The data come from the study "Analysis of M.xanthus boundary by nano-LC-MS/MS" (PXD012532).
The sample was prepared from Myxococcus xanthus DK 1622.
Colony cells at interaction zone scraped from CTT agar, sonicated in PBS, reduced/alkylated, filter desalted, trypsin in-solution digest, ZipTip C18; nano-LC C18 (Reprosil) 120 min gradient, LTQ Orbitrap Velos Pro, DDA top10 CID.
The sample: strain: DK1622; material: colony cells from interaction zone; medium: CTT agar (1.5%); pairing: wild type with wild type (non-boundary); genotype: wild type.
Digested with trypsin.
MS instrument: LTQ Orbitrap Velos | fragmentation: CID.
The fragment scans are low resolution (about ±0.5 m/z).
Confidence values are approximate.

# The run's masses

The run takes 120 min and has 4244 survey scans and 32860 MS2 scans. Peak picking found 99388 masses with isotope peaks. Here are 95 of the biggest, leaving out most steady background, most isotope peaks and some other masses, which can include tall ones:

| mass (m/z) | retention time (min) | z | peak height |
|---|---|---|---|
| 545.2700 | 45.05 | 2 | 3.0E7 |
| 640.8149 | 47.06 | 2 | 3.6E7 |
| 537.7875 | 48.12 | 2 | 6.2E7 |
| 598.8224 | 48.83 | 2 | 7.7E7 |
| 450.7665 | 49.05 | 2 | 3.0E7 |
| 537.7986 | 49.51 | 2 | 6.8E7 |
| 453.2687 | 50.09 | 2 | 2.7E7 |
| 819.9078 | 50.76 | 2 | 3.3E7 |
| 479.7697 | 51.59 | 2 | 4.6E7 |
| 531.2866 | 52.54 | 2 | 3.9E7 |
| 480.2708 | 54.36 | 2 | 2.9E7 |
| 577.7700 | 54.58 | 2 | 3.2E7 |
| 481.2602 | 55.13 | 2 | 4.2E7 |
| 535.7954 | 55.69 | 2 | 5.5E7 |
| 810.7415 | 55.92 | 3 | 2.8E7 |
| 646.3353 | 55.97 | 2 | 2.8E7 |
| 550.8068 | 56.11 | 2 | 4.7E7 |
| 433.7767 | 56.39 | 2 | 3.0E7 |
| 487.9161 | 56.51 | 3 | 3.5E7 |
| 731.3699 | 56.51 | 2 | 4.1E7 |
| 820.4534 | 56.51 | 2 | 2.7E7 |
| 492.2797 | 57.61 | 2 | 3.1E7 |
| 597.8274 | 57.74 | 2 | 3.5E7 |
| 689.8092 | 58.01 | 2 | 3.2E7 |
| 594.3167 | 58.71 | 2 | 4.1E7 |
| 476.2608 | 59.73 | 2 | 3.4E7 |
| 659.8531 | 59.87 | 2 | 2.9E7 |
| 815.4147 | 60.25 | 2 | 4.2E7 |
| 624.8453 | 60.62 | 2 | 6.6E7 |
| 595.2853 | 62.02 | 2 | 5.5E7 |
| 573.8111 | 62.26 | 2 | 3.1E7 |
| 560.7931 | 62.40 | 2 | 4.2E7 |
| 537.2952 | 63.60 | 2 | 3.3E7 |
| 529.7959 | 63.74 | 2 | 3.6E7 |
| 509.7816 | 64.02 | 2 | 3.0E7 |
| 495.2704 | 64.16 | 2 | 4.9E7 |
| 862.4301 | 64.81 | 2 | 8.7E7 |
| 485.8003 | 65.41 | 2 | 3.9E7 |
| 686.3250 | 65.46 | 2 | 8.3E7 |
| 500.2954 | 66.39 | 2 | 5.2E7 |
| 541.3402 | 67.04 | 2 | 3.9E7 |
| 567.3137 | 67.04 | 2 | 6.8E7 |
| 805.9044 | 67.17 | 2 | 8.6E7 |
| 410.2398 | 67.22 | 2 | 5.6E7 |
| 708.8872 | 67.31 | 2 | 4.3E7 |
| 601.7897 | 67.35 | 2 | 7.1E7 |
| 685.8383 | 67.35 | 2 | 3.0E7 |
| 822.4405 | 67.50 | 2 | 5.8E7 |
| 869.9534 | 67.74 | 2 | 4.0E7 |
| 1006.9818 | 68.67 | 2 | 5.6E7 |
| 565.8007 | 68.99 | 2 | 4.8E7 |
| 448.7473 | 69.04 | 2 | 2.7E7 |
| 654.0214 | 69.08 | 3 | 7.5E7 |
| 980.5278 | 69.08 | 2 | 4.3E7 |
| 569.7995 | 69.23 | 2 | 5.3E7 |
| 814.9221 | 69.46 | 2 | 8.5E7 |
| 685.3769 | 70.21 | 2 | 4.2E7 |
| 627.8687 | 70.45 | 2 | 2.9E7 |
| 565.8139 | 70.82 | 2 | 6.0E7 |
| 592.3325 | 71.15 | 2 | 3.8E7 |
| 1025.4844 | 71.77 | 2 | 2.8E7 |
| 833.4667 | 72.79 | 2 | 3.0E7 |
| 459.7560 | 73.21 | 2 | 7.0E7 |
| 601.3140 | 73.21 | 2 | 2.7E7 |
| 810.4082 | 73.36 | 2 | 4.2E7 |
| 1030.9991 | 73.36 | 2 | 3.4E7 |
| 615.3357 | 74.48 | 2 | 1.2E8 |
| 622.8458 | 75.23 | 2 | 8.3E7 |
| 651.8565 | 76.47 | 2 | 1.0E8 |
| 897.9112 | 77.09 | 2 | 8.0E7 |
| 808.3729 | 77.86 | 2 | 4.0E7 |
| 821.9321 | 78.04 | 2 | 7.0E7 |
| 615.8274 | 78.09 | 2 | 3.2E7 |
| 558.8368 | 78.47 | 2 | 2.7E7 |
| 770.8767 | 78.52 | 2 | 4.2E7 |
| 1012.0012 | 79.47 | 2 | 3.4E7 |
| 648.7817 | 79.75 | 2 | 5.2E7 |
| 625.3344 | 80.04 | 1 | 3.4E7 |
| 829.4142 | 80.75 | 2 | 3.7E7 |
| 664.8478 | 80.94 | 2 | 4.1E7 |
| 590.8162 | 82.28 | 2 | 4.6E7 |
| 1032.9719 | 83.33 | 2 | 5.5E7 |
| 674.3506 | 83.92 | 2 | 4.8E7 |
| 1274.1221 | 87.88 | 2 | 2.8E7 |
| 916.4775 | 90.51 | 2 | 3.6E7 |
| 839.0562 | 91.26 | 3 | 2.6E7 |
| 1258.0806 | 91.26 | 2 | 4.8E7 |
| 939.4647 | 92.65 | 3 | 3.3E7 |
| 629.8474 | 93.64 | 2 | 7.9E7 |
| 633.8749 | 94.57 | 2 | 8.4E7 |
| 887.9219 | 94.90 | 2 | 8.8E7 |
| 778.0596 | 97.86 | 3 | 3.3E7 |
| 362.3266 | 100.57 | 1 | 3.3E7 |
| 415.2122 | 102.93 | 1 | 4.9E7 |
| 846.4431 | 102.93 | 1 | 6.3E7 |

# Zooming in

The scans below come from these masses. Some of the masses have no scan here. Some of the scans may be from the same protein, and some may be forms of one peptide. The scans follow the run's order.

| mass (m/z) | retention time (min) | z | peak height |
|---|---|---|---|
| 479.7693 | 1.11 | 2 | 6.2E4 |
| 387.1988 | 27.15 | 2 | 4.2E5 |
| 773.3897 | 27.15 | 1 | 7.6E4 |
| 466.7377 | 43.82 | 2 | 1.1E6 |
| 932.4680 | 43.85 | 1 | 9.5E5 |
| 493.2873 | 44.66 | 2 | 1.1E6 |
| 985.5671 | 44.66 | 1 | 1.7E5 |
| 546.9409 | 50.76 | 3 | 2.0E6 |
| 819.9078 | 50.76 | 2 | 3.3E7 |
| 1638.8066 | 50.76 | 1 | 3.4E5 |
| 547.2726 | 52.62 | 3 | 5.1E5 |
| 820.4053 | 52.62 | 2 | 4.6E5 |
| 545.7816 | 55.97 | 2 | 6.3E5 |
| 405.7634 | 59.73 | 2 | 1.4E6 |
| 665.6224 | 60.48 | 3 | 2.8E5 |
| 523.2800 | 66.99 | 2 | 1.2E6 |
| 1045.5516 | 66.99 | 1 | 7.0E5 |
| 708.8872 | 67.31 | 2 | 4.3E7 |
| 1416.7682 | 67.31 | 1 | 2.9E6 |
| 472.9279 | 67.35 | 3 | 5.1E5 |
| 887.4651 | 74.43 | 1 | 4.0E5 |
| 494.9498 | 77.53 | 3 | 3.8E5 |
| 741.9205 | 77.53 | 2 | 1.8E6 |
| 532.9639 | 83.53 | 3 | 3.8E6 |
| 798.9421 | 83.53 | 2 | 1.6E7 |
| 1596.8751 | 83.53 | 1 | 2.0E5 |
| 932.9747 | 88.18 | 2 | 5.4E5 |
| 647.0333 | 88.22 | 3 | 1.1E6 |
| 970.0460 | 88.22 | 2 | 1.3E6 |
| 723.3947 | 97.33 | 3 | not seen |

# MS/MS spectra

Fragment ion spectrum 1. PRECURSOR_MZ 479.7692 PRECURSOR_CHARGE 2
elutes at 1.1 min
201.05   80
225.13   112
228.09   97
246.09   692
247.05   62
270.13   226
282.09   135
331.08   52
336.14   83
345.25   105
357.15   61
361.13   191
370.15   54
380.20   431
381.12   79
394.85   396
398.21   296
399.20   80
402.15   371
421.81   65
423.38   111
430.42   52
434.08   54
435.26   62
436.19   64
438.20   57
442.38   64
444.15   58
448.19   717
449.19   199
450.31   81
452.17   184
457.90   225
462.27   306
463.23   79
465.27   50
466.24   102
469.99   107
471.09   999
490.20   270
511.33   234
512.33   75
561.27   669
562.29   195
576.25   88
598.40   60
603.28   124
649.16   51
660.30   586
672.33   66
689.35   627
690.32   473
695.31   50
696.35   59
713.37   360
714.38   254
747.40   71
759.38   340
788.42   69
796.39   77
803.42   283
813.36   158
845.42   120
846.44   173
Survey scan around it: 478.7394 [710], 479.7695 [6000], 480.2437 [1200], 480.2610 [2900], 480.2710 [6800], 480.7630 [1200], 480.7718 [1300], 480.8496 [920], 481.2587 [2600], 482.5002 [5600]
Fragment assignments: 246.09 y2 | 361.13 y3 | 448.19 y4 | 561.27 y5 | 689.35 y6 | 345.25 y6(2+) | 788.42 y7 | 394.85 y7(2+) | 845.42 y8 | 423.38 y8(2+) | 270.13 b3 | 398.21 b4 | 511.33 b5 | 598.40 b6 | 713.37 b7 | 228.09 y2-H2O | 672.33 y6-NH3 | 380.20 b4-H2O | 695.31 b7-H2O | 696.35 b7-NH3 | 471.09 precursor-H2O(2+) | 399.20 b4 M+1 | 449.19 y4 M+1 | 512.33 b5 M+1 | 562.29 y5 M+1
Best candidate: LGVQLSDAR
How sure: confident, 99%
Alternatives: none

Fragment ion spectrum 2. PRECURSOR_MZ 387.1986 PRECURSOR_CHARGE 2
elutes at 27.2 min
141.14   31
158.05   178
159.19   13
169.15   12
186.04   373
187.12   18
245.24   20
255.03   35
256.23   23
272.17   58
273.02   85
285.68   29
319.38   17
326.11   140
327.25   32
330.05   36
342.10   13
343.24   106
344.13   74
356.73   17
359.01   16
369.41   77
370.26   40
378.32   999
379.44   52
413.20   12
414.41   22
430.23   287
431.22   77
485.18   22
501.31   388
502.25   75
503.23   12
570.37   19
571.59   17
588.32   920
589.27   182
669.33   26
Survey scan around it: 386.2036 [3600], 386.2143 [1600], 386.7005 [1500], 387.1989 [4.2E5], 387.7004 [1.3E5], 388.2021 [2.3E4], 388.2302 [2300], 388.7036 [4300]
Fragment assignments: 272.17 y2 | 343.24 y3 | 430.23 y4 | 501.31 y5 | 588.32 y6 | 186.04 b2 | 273.02 b3 | 344.13 b4 | 431.22 b5 | 502.25 b6 | 285.68 y6-H2O(2+) | 255.03 b3-H2O | 326.11 b4-H2O | 485.18 b6-NH3 | 158.05 a2 or y1-NH3 | 378.32 precursor-H2O(2+) | 503.23 b6 M+1 | 589.27 y6 M+1
Best candidate: NASASAPR
How sure: confident, 99%
Alternatives: none

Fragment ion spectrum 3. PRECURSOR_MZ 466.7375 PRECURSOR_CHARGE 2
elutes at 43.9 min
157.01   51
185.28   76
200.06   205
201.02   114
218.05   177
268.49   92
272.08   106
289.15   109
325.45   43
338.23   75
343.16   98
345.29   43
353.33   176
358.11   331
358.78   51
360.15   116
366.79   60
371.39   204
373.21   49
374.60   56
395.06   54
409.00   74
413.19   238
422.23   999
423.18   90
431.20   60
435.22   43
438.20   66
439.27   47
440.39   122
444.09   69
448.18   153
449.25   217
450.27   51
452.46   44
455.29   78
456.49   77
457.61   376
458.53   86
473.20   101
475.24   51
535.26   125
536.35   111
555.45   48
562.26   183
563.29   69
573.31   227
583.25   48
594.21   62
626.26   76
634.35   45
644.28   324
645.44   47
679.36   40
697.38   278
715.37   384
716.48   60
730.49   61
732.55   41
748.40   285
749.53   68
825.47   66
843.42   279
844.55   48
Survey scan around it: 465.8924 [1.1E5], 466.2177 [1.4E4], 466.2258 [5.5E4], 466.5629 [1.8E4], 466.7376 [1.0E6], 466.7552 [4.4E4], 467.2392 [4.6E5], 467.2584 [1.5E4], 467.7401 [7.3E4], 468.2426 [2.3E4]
Fragment assignments: 218.05 y2 | 289.15 y3 | 360.15 y4 | 475.24 y5 | 562.26 y6 | 748.40 y8 | 185.28 b2 | 272.08 b3 | 573.31 b6 | 644.28 b7 | 715.37 b8 | 843.42 b9 | 200.06 y2-H2O | 353.33 b4-H2O | 626.26 b7-H2O | 697.38 b8-H2O | 825.47 b9-H2O | 343.16 y4-NH3 or a4 | 457.61 precursor-H2O(2+) | 563.29 y6 M+1 | 645.44 b7 M+1 | 716.48 b8 M+1 | 749.53 y8 M+1 | 844.55 b9 M+1
Best candidate: IASVSDAAQA
How sure: confident, 99%
Alternatives: none

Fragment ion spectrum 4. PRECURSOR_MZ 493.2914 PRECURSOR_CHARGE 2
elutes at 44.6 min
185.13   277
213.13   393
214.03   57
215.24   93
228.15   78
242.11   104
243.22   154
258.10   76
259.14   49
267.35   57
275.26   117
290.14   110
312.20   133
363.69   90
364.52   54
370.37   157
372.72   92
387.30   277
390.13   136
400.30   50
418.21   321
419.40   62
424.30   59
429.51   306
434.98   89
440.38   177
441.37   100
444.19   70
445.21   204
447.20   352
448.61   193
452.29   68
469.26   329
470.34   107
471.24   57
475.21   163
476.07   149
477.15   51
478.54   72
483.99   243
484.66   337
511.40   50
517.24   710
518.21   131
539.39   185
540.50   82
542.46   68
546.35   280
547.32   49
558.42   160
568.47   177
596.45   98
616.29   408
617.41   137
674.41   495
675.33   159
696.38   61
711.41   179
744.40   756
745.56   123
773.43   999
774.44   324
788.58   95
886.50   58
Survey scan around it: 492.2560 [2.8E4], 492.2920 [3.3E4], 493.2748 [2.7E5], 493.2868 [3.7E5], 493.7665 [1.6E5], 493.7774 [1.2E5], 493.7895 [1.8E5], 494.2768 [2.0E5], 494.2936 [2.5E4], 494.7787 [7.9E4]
Fragment assignments: 275.26 y2 | 390.13 y3 | 447.20 y4 | 546.35 y5 | 674.41 y6 | 773.43 y7 | 387.30 y7(2+) | 886.50 y8 | 213.13 b2 | 312.20 b3 | 440.38 b4 | 539.39 b5 | 596.45 b6 | 711.41 b7 | 258.10 y2-NH3 | 185.13 a2 | 511.40 a5 | 484.66 precursor-H2O(2+) | 540.50 b5 M+1 | 547.32 y5 M+1 | 675.33 y6 M+1 | 774.44 y7 M+1
Best candidate: VLVQVGDQK
How sure: confident, 99%
Alternatives: none

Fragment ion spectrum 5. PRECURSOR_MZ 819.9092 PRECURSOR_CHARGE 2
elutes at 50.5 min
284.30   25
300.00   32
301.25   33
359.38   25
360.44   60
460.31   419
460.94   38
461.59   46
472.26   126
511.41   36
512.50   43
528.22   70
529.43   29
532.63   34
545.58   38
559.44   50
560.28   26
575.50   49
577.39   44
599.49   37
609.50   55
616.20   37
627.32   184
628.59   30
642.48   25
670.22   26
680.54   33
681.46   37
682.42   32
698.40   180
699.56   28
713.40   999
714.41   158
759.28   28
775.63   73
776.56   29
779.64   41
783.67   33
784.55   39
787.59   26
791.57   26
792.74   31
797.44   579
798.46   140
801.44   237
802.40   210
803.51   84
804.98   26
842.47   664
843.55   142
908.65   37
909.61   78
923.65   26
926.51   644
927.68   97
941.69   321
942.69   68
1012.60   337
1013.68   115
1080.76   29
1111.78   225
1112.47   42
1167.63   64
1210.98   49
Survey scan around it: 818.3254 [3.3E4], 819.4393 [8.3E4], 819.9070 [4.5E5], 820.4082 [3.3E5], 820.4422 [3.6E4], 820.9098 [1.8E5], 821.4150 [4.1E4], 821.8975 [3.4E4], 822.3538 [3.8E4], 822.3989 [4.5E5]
Fragment assignments: 472.26 y4 | 559.44 y5 | 713.40 y7 | 842.47 y8 | 941.69 y9 | 1012.60 y10 | 1111.78 y11 | 301.25 b4 | 528.22 b6 | 627.32 b7 | 698.40 b8 | 797.44 b9 | 926.51 b10 | 1167.63 b13 | 511.41 b6-NH3 | 681.46 b8-NH3 | 699.56 b8 M+1 | 714.41 y7 M+1 | 798.46 b9 M+1 | 843.55 y8 M+1 | 927.68 b10 M+1 | 942.69 y9 M+1 | 1013.68 y10 M+1
Best candidate: DGGAQVVAVEPGSPAER
How sure: confident, 99%
Alternatives: none

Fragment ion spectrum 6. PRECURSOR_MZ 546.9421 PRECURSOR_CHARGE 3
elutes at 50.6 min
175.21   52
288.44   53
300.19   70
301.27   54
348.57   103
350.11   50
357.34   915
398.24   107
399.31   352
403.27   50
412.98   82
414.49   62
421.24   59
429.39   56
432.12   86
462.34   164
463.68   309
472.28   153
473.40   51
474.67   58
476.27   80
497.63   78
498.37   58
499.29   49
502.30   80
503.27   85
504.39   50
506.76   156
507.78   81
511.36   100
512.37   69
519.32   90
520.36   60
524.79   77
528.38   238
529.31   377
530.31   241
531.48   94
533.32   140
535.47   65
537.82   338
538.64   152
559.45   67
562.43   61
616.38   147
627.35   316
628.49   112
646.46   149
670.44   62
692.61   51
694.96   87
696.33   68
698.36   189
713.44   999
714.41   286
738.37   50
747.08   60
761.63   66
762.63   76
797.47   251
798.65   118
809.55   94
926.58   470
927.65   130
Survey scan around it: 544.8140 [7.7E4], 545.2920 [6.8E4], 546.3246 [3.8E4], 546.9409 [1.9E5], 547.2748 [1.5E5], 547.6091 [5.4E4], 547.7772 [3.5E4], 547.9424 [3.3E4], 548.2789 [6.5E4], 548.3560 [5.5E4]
Same neutral mass as scan 5, in a different charge state and at about the same time. The peaks in common include scan 5's b6, b7, b8, b9, b10, y4, y5 and y7.
Fragment assignments: 175.21 y1 | 472.28 y4 | 559.45 y5 | 616.38 y6 | 713.44 y7 | 357.34 y7(2+) | 506.76 y10(2+) | 762.63 y16(2+) | 528.38 b6 | 627.35 b7 | 698.36 b8 | 797.47 b9 | 399.31 b9(2+) | 926.58 b10 | 463.68 b10(2+) | 412.98 y8-H2O(2+) | 462.34 y9-H2O(2+) | 511.36 b6-NH3 | 503.27 b11-H2O(2+) | 473.40 y4 M+1 | 628.49 b7 M+1 | 714.41 y7 M+1 | 798.65 b9 M+1 | 927.65 b10 M+1
Best candidate: DGGAQVVAVEPGSPAER
How sure: confident, 99%
Alternatives: none

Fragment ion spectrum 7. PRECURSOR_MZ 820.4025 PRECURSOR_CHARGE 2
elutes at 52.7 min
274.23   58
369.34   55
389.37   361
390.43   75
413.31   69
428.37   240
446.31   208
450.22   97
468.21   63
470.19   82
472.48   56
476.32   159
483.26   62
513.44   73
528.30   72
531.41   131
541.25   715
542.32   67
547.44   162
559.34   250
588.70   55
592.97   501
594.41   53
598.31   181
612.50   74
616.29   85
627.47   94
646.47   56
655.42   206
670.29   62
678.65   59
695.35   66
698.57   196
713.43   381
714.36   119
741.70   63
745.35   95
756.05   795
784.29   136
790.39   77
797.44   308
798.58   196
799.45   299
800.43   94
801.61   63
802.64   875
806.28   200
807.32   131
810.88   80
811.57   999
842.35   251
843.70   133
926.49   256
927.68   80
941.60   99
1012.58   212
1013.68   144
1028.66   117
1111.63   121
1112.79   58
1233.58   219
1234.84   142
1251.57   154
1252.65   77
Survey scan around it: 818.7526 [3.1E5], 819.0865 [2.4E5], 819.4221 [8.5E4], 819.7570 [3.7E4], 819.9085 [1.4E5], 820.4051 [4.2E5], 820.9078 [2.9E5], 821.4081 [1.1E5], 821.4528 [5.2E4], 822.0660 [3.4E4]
Fragment assignments: 472.48 y4 | 559.34 y5 | 616.29 y6 | 713.43 y7 | 842.35 y8 | 941.60 y9 | 1012.58 y10 | 1111.63 y11 | 528.30 b6 | 627.47 b7 | 797.44 b9 | 926.49 b10 | 598.31 y6-H2O | 695.35 y7-H2O | 547.44 y11-H2O(2+) | 810.88 precursor-H2O(2+) | 714.36 y7 M+1 | 798.58 b9 M+1 | 927.68 b10 M+1 | 1013.68 y10 M+1 | 1112.79 y11 M+1
Best candidate: DGGAQVVAVEPGSPAER picked at isotope +1
How sure: fairly confident, 90%
Alternatives: none

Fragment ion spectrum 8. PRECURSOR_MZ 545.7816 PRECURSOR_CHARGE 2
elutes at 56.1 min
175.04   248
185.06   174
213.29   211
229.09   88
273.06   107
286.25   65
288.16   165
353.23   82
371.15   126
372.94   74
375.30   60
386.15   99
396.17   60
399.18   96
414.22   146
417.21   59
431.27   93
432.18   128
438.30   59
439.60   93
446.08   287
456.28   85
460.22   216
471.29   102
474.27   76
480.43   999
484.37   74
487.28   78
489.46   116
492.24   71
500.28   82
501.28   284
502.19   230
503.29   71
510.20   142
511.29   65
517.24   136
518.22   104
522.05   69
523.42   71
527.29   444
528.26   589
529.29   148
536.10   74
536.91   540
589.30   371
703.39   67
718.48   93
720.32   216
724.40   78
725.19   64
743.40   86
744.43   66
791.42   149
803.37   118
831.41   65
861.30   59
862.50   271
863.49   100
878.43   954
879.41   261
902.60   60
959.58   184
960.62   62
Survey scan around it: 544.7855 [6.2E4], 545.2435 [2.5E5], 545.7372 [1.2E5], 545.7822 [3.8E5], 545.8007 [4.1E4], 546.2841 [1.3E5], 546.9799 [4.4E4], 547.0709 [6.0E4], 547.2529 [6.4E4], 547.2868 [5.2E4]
Fragment assignments: 175.04 y1 | 288.16 y2 | 589.30 y5 | 718.48 y6 | 862.50 y8 | 959.58 y9 | 480.43 y9(2+) | 229.09 b2 | 372.94 b4 | 803.37 b8 | 474.27 a5 | 536.91 precursor-H2O(2+) | 863.49 y8 M+1 | 960.62 y9 M+1
Best candidate: MPGSESTLLR
How sure: confident, 99%
Alternatives: none

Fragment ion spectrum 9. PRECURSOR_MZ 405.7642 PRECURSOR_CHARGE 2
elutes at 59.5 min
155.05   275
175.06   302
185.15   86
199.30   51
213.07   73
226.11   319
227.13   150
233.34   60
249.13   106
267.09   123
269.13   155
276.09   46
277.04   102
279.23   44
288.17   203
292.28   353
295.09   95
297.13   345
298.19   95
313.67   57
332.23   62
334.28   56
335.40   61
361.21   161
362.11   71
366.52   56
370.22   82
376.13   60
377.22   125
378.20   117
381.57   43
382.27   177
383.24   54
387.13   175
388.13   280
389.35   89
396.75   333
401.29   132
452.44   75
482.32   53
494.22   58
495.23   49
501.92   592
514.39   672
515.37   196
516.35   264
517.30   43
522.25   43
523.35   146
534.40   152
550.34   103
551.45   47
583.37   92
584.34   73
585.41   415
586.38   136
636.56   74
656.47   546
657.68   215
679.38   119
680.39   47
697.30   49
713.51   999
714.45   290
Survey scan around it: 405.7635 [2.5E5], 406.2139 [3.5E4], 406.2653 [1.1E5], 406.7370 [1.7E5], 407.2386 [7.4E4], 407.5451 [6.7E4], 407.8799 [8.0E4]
Fragment assignments: 175.06 y1 | 288.17 y2 | 401.29 y3 | 514.39 y4 | 585.41 y5 | 656.47 y6 | 713.51 y7 | 155.05 b2 | 226.11 b3 | 297.13 b4 | 523.35 b6 | 279.23 b4-H2O | 269.13 a4 | 382.27 a5 | 396.75 precursor-H2O(2+) | 515.37 y4 M+1 | 586.38 y5 M+1 | 714.45 y7 M+1
Best candidate: PGAALLLR
How sure: confident, 99%
Alternatives: none

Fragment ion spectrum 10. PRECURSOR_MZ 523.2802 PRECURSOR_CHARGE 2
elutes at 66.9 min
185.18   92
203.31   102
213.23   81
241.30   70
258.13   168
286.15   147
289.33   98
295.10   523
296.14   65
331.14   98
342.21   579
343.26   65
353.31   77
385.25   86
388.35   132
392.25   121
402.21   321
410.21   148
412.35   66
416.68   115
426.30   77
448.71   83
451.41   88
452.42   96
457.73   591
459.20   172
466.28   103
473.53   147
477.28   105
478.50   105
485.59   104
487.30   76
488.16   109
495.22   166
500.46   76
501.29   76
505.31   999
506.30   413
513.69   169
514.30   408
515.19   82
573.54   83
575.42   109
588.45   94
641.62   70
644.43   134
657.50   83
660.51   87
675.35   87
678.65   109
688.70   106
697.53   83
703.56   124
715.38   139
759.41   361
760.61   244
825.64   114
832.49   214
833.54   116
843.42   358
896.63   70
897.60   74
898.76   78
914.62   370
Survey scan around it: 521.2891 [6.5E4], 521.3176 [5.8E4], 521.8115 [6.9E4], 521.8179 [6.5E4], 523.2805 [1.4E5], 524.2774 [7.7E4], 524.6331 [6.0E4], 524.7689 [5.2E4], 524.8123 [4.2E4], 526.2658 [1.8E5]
Compared with scan 3, the neutral mass is about 113.09 Da heavier. The peaks in common include that scan's b2, b6, b7, b8 and b9. Moved by the same mass: that scan's y2 to 331.14 (y3 here), y3 to 402.21 (y4 here), y5 to 588.45 (y6 here), y6 to 675.35 (y7 here).
Fragment assignments: 203.31 y2 | 331.14 y3 | 402.21 y4 | 588.45 y6 | 675.35 y7 | 185.18 b2 | 573.54 b6 | 644.43 b7 | 715.38 b8 | 843.42 b9 | 914.62 b10 | 385.25 y4-NH3 | 353.31 b4-H2O | 697.53 b8-H2O | 896.63 b10-H2O | 897.60 b10-NH3 | 514.30 precursor-H2O(2+)
Best candidate: IASVSDAAQAL
How sure: confident, 99%
Alternatives: none

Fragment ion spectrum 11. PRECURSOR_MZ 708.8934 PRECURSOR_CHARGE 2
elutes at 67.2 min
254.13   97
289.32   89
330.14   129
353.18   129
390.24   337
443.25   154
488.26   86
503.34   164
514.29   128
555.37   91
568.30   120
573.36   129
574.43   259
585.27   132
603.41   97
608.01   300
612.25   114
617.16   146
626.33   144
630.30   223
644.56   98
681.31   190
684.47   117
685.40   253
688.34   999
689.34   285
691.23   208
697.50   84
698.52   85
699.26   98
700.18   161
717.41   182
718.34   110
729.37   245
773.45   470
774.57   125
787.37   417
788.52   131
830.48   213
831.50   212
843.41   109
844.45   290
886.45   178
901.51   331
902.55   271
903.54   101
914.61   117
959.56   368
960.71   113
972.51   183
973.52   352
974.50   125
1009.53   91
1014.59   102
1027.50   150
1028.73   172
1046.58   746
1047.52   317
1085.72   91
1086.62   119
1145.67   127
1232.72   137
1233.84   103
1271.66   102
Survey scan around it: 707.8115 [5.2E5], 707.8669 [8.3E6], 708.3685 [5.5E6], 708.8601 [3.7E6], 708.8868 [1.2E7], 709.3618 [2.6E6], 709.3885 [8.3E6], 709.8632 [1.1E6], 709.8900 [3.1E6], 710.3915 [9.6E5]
Compared with scan 10, this peptide measures about 371.23 Da heavier. Shared peaks include that scan's b9 and b10. Shifted by that mass: scan 10's y2 to 574.43 (y6 here), y4 to 773.45 (y8 here), y6 to 959.56 (y10 here), y7 to 1046.58 (y11 here).
Fragment assignments: 289.32 y3 | 390.24 y4 | 503.34 y5 | 574.43 y6 | 773.45 y8 | 844.45 y9 | 959.56 y10 | 1046.58 y11 | 1145.67 y12 | 1232.72 y13 | 843.41 b9 | 914.61 b10 | 1027.50 b11 | 685.40 y7-NH3 | 608.01 y13-H2O(2+) | 254.13 b3-H2O | 353.18 b4-H2O | 555.37 b6-H2O | 626.33 b7-H2O | 1009.53 b11-H2O | 886.45 a10 | 573.36 b6 or y12(2+) | 700.18 precursor-H2O(2+) | 774.57 y8 M+1 | 960.71 y10 M+1 | 1047.52 y11 M+1 | 1233.84 y13 M+1
Best candidate: IASVSDAAQALTAAK
How sure: confident, 99%
Alternatives: none

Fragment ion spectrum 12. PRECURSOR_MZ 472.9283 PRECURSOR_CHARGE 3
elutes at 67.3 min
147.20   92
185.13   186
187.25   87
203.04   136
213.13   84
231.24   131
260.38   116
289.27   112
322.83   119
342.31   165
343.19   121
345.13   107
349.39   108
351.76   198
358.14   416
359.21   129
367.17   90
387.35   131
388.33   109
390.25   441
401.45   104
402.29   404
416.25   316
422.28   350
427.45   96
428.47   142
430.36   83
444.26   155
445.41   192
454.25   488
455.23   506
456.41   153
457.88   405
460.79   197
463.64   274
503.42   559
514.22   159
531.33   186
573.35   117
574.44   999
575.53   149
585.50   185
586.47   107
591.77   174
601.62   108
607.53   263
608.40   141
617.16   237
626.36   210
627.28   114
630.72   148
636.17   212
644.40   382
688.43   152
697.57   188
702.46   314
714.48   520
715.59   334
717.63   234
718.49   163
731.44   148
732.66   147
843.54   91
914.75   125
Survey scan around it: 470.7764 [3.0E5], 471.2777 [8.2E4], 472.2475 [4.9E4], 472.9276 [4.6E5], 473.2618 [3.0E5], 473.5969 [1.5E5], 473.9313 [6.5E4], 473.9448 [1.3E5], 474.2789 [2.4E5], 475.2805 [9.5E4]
The same neutral mass as scan 11, in a different charge state and at about the same time. The peaks in common include scan 11's b9, y3, y4, y5 and y6.
Fragment assignments: 147.20 y1 | 289.27 y3 | 390.25 y4 | 503.42 y5 | 574.44 y6 | 702.46 y7 | 351.76 y7(2+) | 387.35 y8(2+) | 617.16 y13(2+) | 185.13 b2 | 644.40 b7 | 322.83 b7(2+) | 358.14 b8(2+) | 843.54 b9 | 422.28 b9(2+) | 457.88 b10(2+) | 636.17 b14(2+) | 626.36 b7-H2O | 349.39 b8-H2O(2+) | 430.36 a5 | 573.35 b6 or y12(2+) | 575.53 y6 M+1 | 627.28 b7-H2O M+1
Best candidate: IASVSDAAQALTAAK
How sure: confident, 99%
Alternatives: none

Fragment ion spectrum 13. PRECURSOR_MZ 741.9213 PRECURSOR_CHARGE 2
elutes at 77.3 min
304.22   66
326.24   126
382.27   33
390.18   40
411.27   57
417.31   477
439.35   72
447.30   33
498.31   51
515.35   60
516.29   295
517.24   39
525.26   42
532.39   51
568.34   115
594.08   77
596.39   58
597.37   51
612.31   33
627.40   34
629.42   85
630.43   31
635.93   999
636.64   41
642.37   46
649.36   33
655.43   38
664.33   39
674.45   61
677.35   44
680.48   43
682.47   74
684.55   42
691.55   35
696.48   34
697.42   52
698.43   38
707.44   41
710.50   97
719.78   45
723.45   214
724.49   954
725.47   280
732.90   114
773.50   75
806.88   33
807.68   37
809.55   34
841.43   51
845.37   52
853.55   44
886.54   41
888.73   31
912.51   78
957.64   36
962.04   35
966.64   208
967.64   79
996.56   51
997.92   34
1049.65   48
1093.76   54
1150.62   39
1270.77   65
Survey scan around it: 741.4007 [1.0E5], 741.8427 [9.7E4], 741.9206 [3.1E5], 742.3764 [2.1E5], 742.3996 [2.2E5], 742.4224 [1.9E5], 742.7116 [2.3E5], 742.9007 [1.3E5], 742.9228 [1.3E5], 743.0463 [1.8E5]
Compared with scan 4, the neutral mass is about 497.26 Da heavier. The peaks in common include scan 4's y3, y4, y6, y7 and y8. Shifted by that mass, divided by the ion's charge: scan 4's b2 to 710.50 (b7 here), b3 to 809.55 (b8 here), b6 to 1093.76 (b11 here), y7(2+) to 635.93 (y12(2+) here).
Fragment assignments: 390.18 y3 | 447.30 y4 | 674.45 y6 | 773.50 y7 | 886.54 y8 | 1270.77 y12 | 635.93 y12(2+) | 498.31 b5 | 597.37 b6 | 710.50 b7 | 809.55 b8 | 1093.76 b11 | 682.47 a7 | 732.90 precursor-H2O(2+)
Best candidate: LVPGMVLVQVGDQK
How sure: confident, 99%
Alternatives: none

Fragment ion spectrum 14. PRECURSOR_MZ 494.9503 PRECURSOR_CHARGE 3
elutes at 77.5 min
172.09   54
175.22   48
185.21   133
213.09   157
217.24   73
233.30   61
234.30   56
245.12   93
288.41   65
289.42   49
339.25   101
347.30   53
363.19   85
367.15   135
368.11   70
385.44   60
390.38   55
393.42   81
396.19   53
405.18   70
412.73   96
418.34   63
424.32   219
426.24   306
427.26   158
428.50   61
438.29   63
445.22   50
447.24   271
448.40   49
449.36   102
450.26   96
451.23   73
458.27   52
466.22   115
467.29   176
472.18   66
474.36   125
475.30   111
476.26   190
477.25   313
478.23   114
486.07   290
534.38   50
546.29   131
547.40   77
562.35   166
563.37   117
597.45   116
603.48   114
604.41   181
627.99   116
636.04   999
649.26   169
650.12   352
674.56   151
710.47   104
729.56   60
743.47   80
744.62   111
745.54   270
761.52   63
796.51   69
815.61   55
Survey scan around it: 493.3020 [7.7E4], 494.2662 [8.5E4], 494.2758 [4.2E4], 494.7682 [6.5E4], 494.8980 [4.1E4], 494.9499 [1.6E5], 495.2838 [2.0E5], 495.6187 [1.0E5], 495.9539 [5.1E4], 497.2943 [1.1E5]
The same neutral mass as scan 13, in a different charge state and at about the same time. The peaks in common include that scan's b6, b7, y3, y4 and y12(2+).
Fragment assignments: 390.38 y3 | 447.24 y4 | 546.29 y5 | 636.04 y12(2+) | 213.09 b2 | 367.15 b4 | 597.45 b6 | 710.47 b7 | 185.21 a2 | 339.25 a4 | 448.40 y4 M+1
Best candidate: LVPGMVLVQVGDQK
How sure: confident, 98%
Alternatives: none

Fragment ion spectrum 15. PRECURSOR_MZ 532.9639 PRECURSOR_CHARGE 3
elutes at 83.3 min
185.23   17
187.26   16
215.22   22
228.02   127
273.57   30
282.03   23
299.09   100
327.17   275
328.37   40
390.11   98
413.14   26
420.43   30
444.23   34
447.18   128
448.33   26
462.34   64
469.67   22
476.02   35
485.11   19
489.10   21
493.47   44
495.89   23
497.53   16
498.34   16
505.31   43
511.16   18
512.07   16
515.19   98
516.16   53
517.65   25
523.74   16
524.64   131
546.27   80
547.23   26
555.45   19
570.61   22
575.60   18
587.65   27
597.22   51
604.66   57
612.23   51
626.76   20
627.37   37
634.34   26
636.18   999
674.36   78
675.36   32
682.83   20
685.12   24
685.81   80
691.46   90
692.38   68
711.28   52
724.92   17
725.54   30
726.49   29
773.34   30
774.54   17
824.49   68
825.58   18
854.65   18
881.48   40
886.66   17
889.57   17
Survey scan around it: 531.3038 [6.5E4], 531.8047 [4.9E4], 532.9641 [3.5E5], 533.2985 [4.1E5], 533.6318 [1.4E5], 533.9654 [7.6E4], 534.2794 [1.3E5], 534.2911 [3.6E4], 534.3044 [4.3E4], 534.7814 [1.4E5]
Compared with scan 14, the neutral mass is about 114.04 Da heavier. Shared peaks include that scan's y3, y4, y5 and y12(2+). Moved by the same mass: that scan's b2 to 327.17 (b4 here), b6 to 711.28 (b8 here), b7 to 824.49 (b9 here).
Fragment assignments: 390.11 y3 | 447.18 y4 | 546.27 y5 | 674.36 y6 | 773.34 y7 | 493.47 y9(2+) | 636.18 y12(2+) | 228.02 b3 | 327.17 b4 | 612.23 b7 | 711.28 b8 | 824.49 b9 | 462.34 b10(2+) | 299.09 a4 | 448.33 y4 M+1 | 547.23 y5 M+1 | 675.36 y6 M+1 | 825.58 b9 M+1
Best candidate: GGLVPGMVLVQVGDQK
How sure: confident, 99%
Alternatives: none

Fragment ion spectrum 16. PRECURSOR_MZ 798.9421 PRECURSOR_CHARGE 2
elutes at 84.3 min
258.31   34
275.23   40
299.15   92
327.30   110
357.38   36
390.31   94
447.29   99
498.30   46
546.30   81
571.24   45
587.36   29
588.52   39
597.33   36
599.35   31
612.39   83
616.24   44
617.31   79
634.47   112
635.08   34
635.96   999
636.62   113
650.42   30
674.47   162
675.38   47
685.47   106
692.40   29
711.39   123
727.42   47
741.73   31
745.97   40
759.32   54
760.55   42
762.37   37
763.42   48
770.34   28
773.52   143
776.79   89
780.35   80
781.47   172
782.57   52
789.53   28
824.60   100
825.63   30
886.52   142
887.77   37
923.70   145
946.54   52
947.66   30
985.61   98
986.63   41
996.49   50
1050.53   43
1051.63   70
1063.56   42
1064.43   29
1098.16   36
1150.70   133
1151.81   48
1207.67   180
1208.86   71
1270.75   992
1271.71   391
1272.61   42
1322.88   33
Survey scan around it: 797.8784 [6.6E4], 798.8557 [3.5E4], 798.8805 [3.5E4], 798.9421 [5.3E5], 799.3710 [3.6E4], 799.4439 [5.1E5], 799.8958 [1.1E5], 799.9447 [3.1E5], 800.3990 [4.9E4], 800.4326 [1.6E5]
Same neutral mass as scan 15, at another charge. The peaks in common include that scan's b8, b9, y3, y4, y5, y6, y7 and y12(2+).
Fragment assignments: 275.23 y2 | 390.31 y3 | 447.29 y4 | 546.30 y5 | 674.47 y6 | 773.52 y7 | 886.52 y8 | 985.61 y9 | 587.36 y11(2+) | 1270.75 y12 | 635.96 y12(2+) | 685.47 y13(2+) | 327.30 b4 | 612.39 b7 | 711.39 b8 | 824.60 b9 | 923.70 b10 | 1051.63 b11 | 1150.70 b12 | 1207.67 b13 | 1322.88 b14 | 675.38 y6 M+1 | 825.63 b9 M+1 | 986.63 y9 M+1 | 1151.81 b12 M+1 | 1208.86 b13 M+1 | 1271.71 y12 M+1
Best candidate: GGLVPGMVLVQVGDQK
How sure: confident, 99%
Alternatives: none

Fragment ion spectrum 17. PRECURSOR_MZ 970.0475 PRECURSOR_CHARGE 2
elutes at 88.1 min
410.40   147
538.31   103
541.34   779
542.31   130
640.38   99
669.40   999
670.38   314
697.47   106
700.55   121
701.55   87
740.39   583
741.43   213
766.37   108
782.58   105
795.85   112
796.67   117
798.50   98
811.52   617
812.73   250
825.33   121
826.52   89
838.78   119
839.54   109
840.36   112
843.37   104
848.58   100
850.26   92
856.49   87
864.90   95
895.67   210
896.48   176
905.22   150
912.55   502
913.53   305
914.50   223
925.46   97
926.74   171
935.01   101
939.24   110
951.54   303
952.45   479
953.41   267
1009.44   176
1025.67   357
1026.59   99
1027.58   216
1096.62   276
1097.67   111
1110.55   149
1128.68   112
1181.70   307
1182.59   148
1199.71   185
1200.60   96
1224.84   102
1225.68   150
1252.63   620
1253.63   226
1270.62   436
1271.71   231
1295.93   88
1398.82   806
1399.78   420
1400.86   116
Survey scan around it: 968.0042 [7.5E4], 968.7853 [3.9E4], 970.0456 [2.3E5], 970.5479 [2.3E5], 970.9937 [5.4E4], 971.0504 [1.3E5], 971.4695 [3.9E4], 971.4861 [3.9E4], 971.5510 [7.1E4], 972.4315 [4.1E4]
Against scan 11, the neutral mass is about 522.31 Da heavier. Recurring here: scan 11's b9 and b11. Shifted by that mass: scan 11's y3 to 811.52 (y9 here), y4 to 912.55 (y10 here), y5 to 1025.67 (y11 here), y6 to 1096.62 (y12 here).
Fragment assignments: 541.34 y6 | 669.40 y7 | 740.39 y8 | 811.52 y9 | 912.55 y10 | 1025.67 y11 | 1096.62 y12 | 1224.84 y13 | 843.37 b9 | 1027.58 b11 | 1128.68 b12 | 1199.71 b13 | 1270.62 b14 | 1398.82 b15 | 825.33 b9-H2O | 1110.55 b12-H2O | 1181.70 b13-H2O | 1252.63 b14-H2O | 542.31 y6 M+1 | 670.38 y7 M+1 | 741.43 y8 M+1 | 913.53 y10 M+1 | 1026.59 y11 M+1 | 1097.67 y12 M+1 | 1200.60 b13 M+1 | 1271.71 b14 M+1 | 1399.78 b15 M+1
Best candidate: IASVSDAAQALTAAKPGAALL
How sure: confident, 99%
Alternatives: none

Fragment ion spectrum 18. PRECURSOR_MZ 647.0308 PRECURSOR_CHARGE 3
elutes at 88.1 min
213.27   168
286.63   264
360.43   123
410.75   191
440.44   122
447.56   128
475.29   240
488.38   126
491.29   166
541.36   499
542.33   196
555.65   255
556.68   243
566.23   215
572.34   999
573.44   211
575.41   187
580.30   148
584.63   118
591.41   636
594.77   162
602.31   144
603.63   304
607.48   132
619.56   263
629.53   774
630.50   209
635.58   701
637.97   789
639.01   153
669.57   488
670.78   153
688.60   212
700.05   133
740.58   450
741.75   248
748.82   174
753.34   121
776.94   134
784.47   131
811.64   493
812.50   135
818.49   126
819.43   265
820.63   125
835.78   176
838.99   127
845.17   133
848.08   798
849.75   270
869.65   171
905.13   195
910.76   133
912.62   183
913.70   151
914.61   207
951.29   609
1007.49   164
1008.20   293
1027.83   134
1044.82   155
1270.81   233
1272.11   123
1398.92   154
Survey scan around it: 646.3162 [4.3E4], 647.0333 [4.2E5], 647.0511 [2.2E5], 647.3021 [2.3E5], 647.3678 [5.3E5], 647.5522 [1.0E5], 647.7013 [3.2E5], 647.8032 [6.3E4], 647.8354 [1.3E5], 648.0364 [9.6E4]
Same neutral mass as scan 17, at another charge and at about the same time. Shared peaks include that scan's b14, b15, y6, y7, y8, y9 and y10.
Fragment assignments: 541.36 y6 | 669.57 y7 | 740.58 y8 | 811.64 y9 | 912.62 y10 | 914.61 b10 | 1270.81 b14 | 1398.92 b15 | 700.05 b15(2+) | 748.82 b16(2+) | 776.94 b17(2+) | 848.08 b19(2+) | 440.44 b5-H2O | 591.41 b13-H2O(2+) | 542.33 y6 M+1
Best candidate: IASVSDAAQALTAAKPGAALL
How sure: confident, 99%
Alternatives: none

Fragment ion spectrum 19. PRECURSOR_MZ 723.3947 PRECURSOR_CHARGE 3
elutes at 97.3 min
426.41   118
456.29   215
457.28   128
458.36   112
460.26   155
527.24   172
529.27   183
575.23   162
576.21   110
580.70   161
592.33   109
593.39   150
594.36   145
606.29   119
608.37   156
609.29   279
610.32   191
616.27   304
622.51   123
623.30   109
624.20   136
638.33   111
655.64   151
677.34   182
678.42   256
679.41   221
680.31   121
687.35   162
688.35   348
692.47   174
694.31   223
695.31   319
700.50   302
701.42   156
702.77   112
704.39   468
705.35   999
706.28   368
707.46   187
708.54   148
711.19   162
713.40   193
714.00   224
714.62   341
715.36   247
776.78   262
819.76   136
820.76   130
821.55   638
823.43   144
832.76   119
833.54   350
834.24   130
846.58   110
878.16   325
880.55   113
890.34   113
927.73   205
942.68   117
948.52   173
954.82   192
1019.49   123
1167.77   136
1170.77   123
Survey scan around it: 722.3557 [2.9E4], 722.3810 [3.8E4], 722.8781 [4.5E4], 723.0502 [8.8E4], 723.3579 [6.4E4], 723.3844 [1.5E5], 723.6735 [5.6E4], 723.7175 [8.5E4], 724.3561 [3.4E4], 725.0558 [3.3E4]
Fragment assignments: 529.27 y5 | 678.42 y12(2+) | 714.00 y13(2+) | 942.68 y18(2+) | 608.37 y6-H2O | 609.29 b12(2+) or y6-NH3
Best candidate: RAGATADVARFTVEPPAPSVR
How sure: doubtful, 30%
Alternatives: VLDEAKVEHRLALTGEYPK, doubtful, 5%

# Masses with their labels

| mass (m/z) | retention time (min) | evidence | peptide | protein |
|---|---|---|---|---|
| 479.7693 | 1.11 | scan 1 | LGVQLSDAR | Protease DO family protein (Q1DDS8) |
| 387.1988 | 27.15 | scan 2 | NASASAPR | Protease DO family protein (Q1DDS8) |
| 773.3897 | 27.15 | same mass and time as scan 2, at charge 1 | NASASAPR | Protease DO family protein (Q1DDS8) |
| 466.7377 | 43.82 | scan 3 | IASVSDAAQA | Protease DO family protein (Q1DDS8) |
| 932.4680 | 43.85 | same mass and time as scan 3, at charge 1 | IASVSDAAQA | Protease DO family protein (Q1DDS8) |
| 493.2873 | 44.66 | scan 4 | VLVQVGDQK | Protease DO family protein (Q1DDS8) |
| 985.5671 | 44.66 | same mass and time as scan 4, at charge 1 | VLVQVGDQK | Protease DO family protein (Q1DDS8) |
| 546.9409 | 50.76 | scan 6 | DGGAQVVAVEPGSPAER | Protease DO family protein (Q1DDS8) |
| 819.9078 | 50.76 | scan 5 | DGGAQVVAVEPGSPAER | Protease DO family protein (Q1DDS8) |
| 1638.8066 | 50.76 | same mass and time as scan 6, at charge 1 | DGGAQVVAVEPGSPAER | Protease DO family protein (Q1DDS8) |
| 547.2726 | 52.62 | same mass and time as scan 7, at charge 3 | DGGAQVVAVEPGSPAER picked at isotope +1 | Protease DO family protein (Q1DDS8) |
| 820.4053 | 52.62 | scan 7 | DGGAQVVAVEPGSPAER picked at isotope +1 | Protease DO family protein (Q1DDS8) |
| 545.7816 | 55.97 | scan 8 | MPGSESTLLR | Protease DO family protein (Q1DDS8) |
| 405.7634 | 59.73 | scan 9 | PGAALLLR | Protease DO family protein (Q1DDS8) |
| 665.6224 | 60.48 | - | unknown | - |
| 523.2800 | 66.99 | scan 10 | IASVSDAAQAL | Protease DO family protein (Q1DDS8) |
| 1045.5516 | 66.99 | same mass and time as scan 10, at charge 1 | IASVSDAAQAL | Protease DO family protein (Q1DDS8) |
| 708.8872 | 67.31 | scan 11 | IASVSDAAQALTAAK | Protease DO family protein (Q1DDS8) |
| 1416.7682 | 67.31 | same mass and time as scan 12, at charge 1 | IASVSDAAQALTAAK | Protease DO family protein (Q1DDS8) |
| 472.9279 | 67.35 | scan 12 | IASVSDAAQALTAAK | Protease DO family protein (Q1DDS8) |
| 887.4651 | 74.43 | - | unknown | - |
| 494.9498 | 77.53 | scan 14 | LVPGMVLVQVGDQK | Protease DO family protein (Q1DDS8) |
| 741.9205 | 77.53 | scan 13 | LVPGMVLVQVGDQK | Protease DO family protein (Q1DDS8) |
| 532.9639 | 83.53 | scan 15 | GGLVPGMVLVQVGDQK | Protease DO family protein (Q1DDS8) |
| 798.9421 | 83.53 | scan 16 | GGLVPGMVLVQVGDQK | Protease DO family protein (Q1DDS8) |
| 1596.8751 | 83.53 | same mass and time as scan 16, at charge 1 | GGLVPGMVLVQVGDQK | Protease DO family protein (Q1DDS8) |
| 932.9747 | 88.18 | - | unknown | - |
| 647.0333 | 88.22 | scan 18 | IASVSDAAQALTAAKPGAALL | Protease DO family protein (Q1DDS8) |
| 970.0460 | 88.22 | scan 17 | IASVSDAAQALTAAKPGAALL | Protease DO family protein (Q1DDS8) |
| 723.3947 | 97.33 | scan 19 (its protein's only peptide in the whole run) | RAGATADVARFTVEPPAPSVR (only a guess) | Uncharacterized protein (Q1D3V0), if the peptide is right (rests on one peptide) |

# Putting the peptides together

- Scans 1, 2, 3, 4, 5, 6, 7, 8, 9, 10, 11, 12, 13, 14, 15, 16, 17 and 18: 12 peptides of Protease DO family protein (MXAN_0934, Q1DDS8). These scans cover residues 408-415, 417-481 and 484-493 of its 500 residues.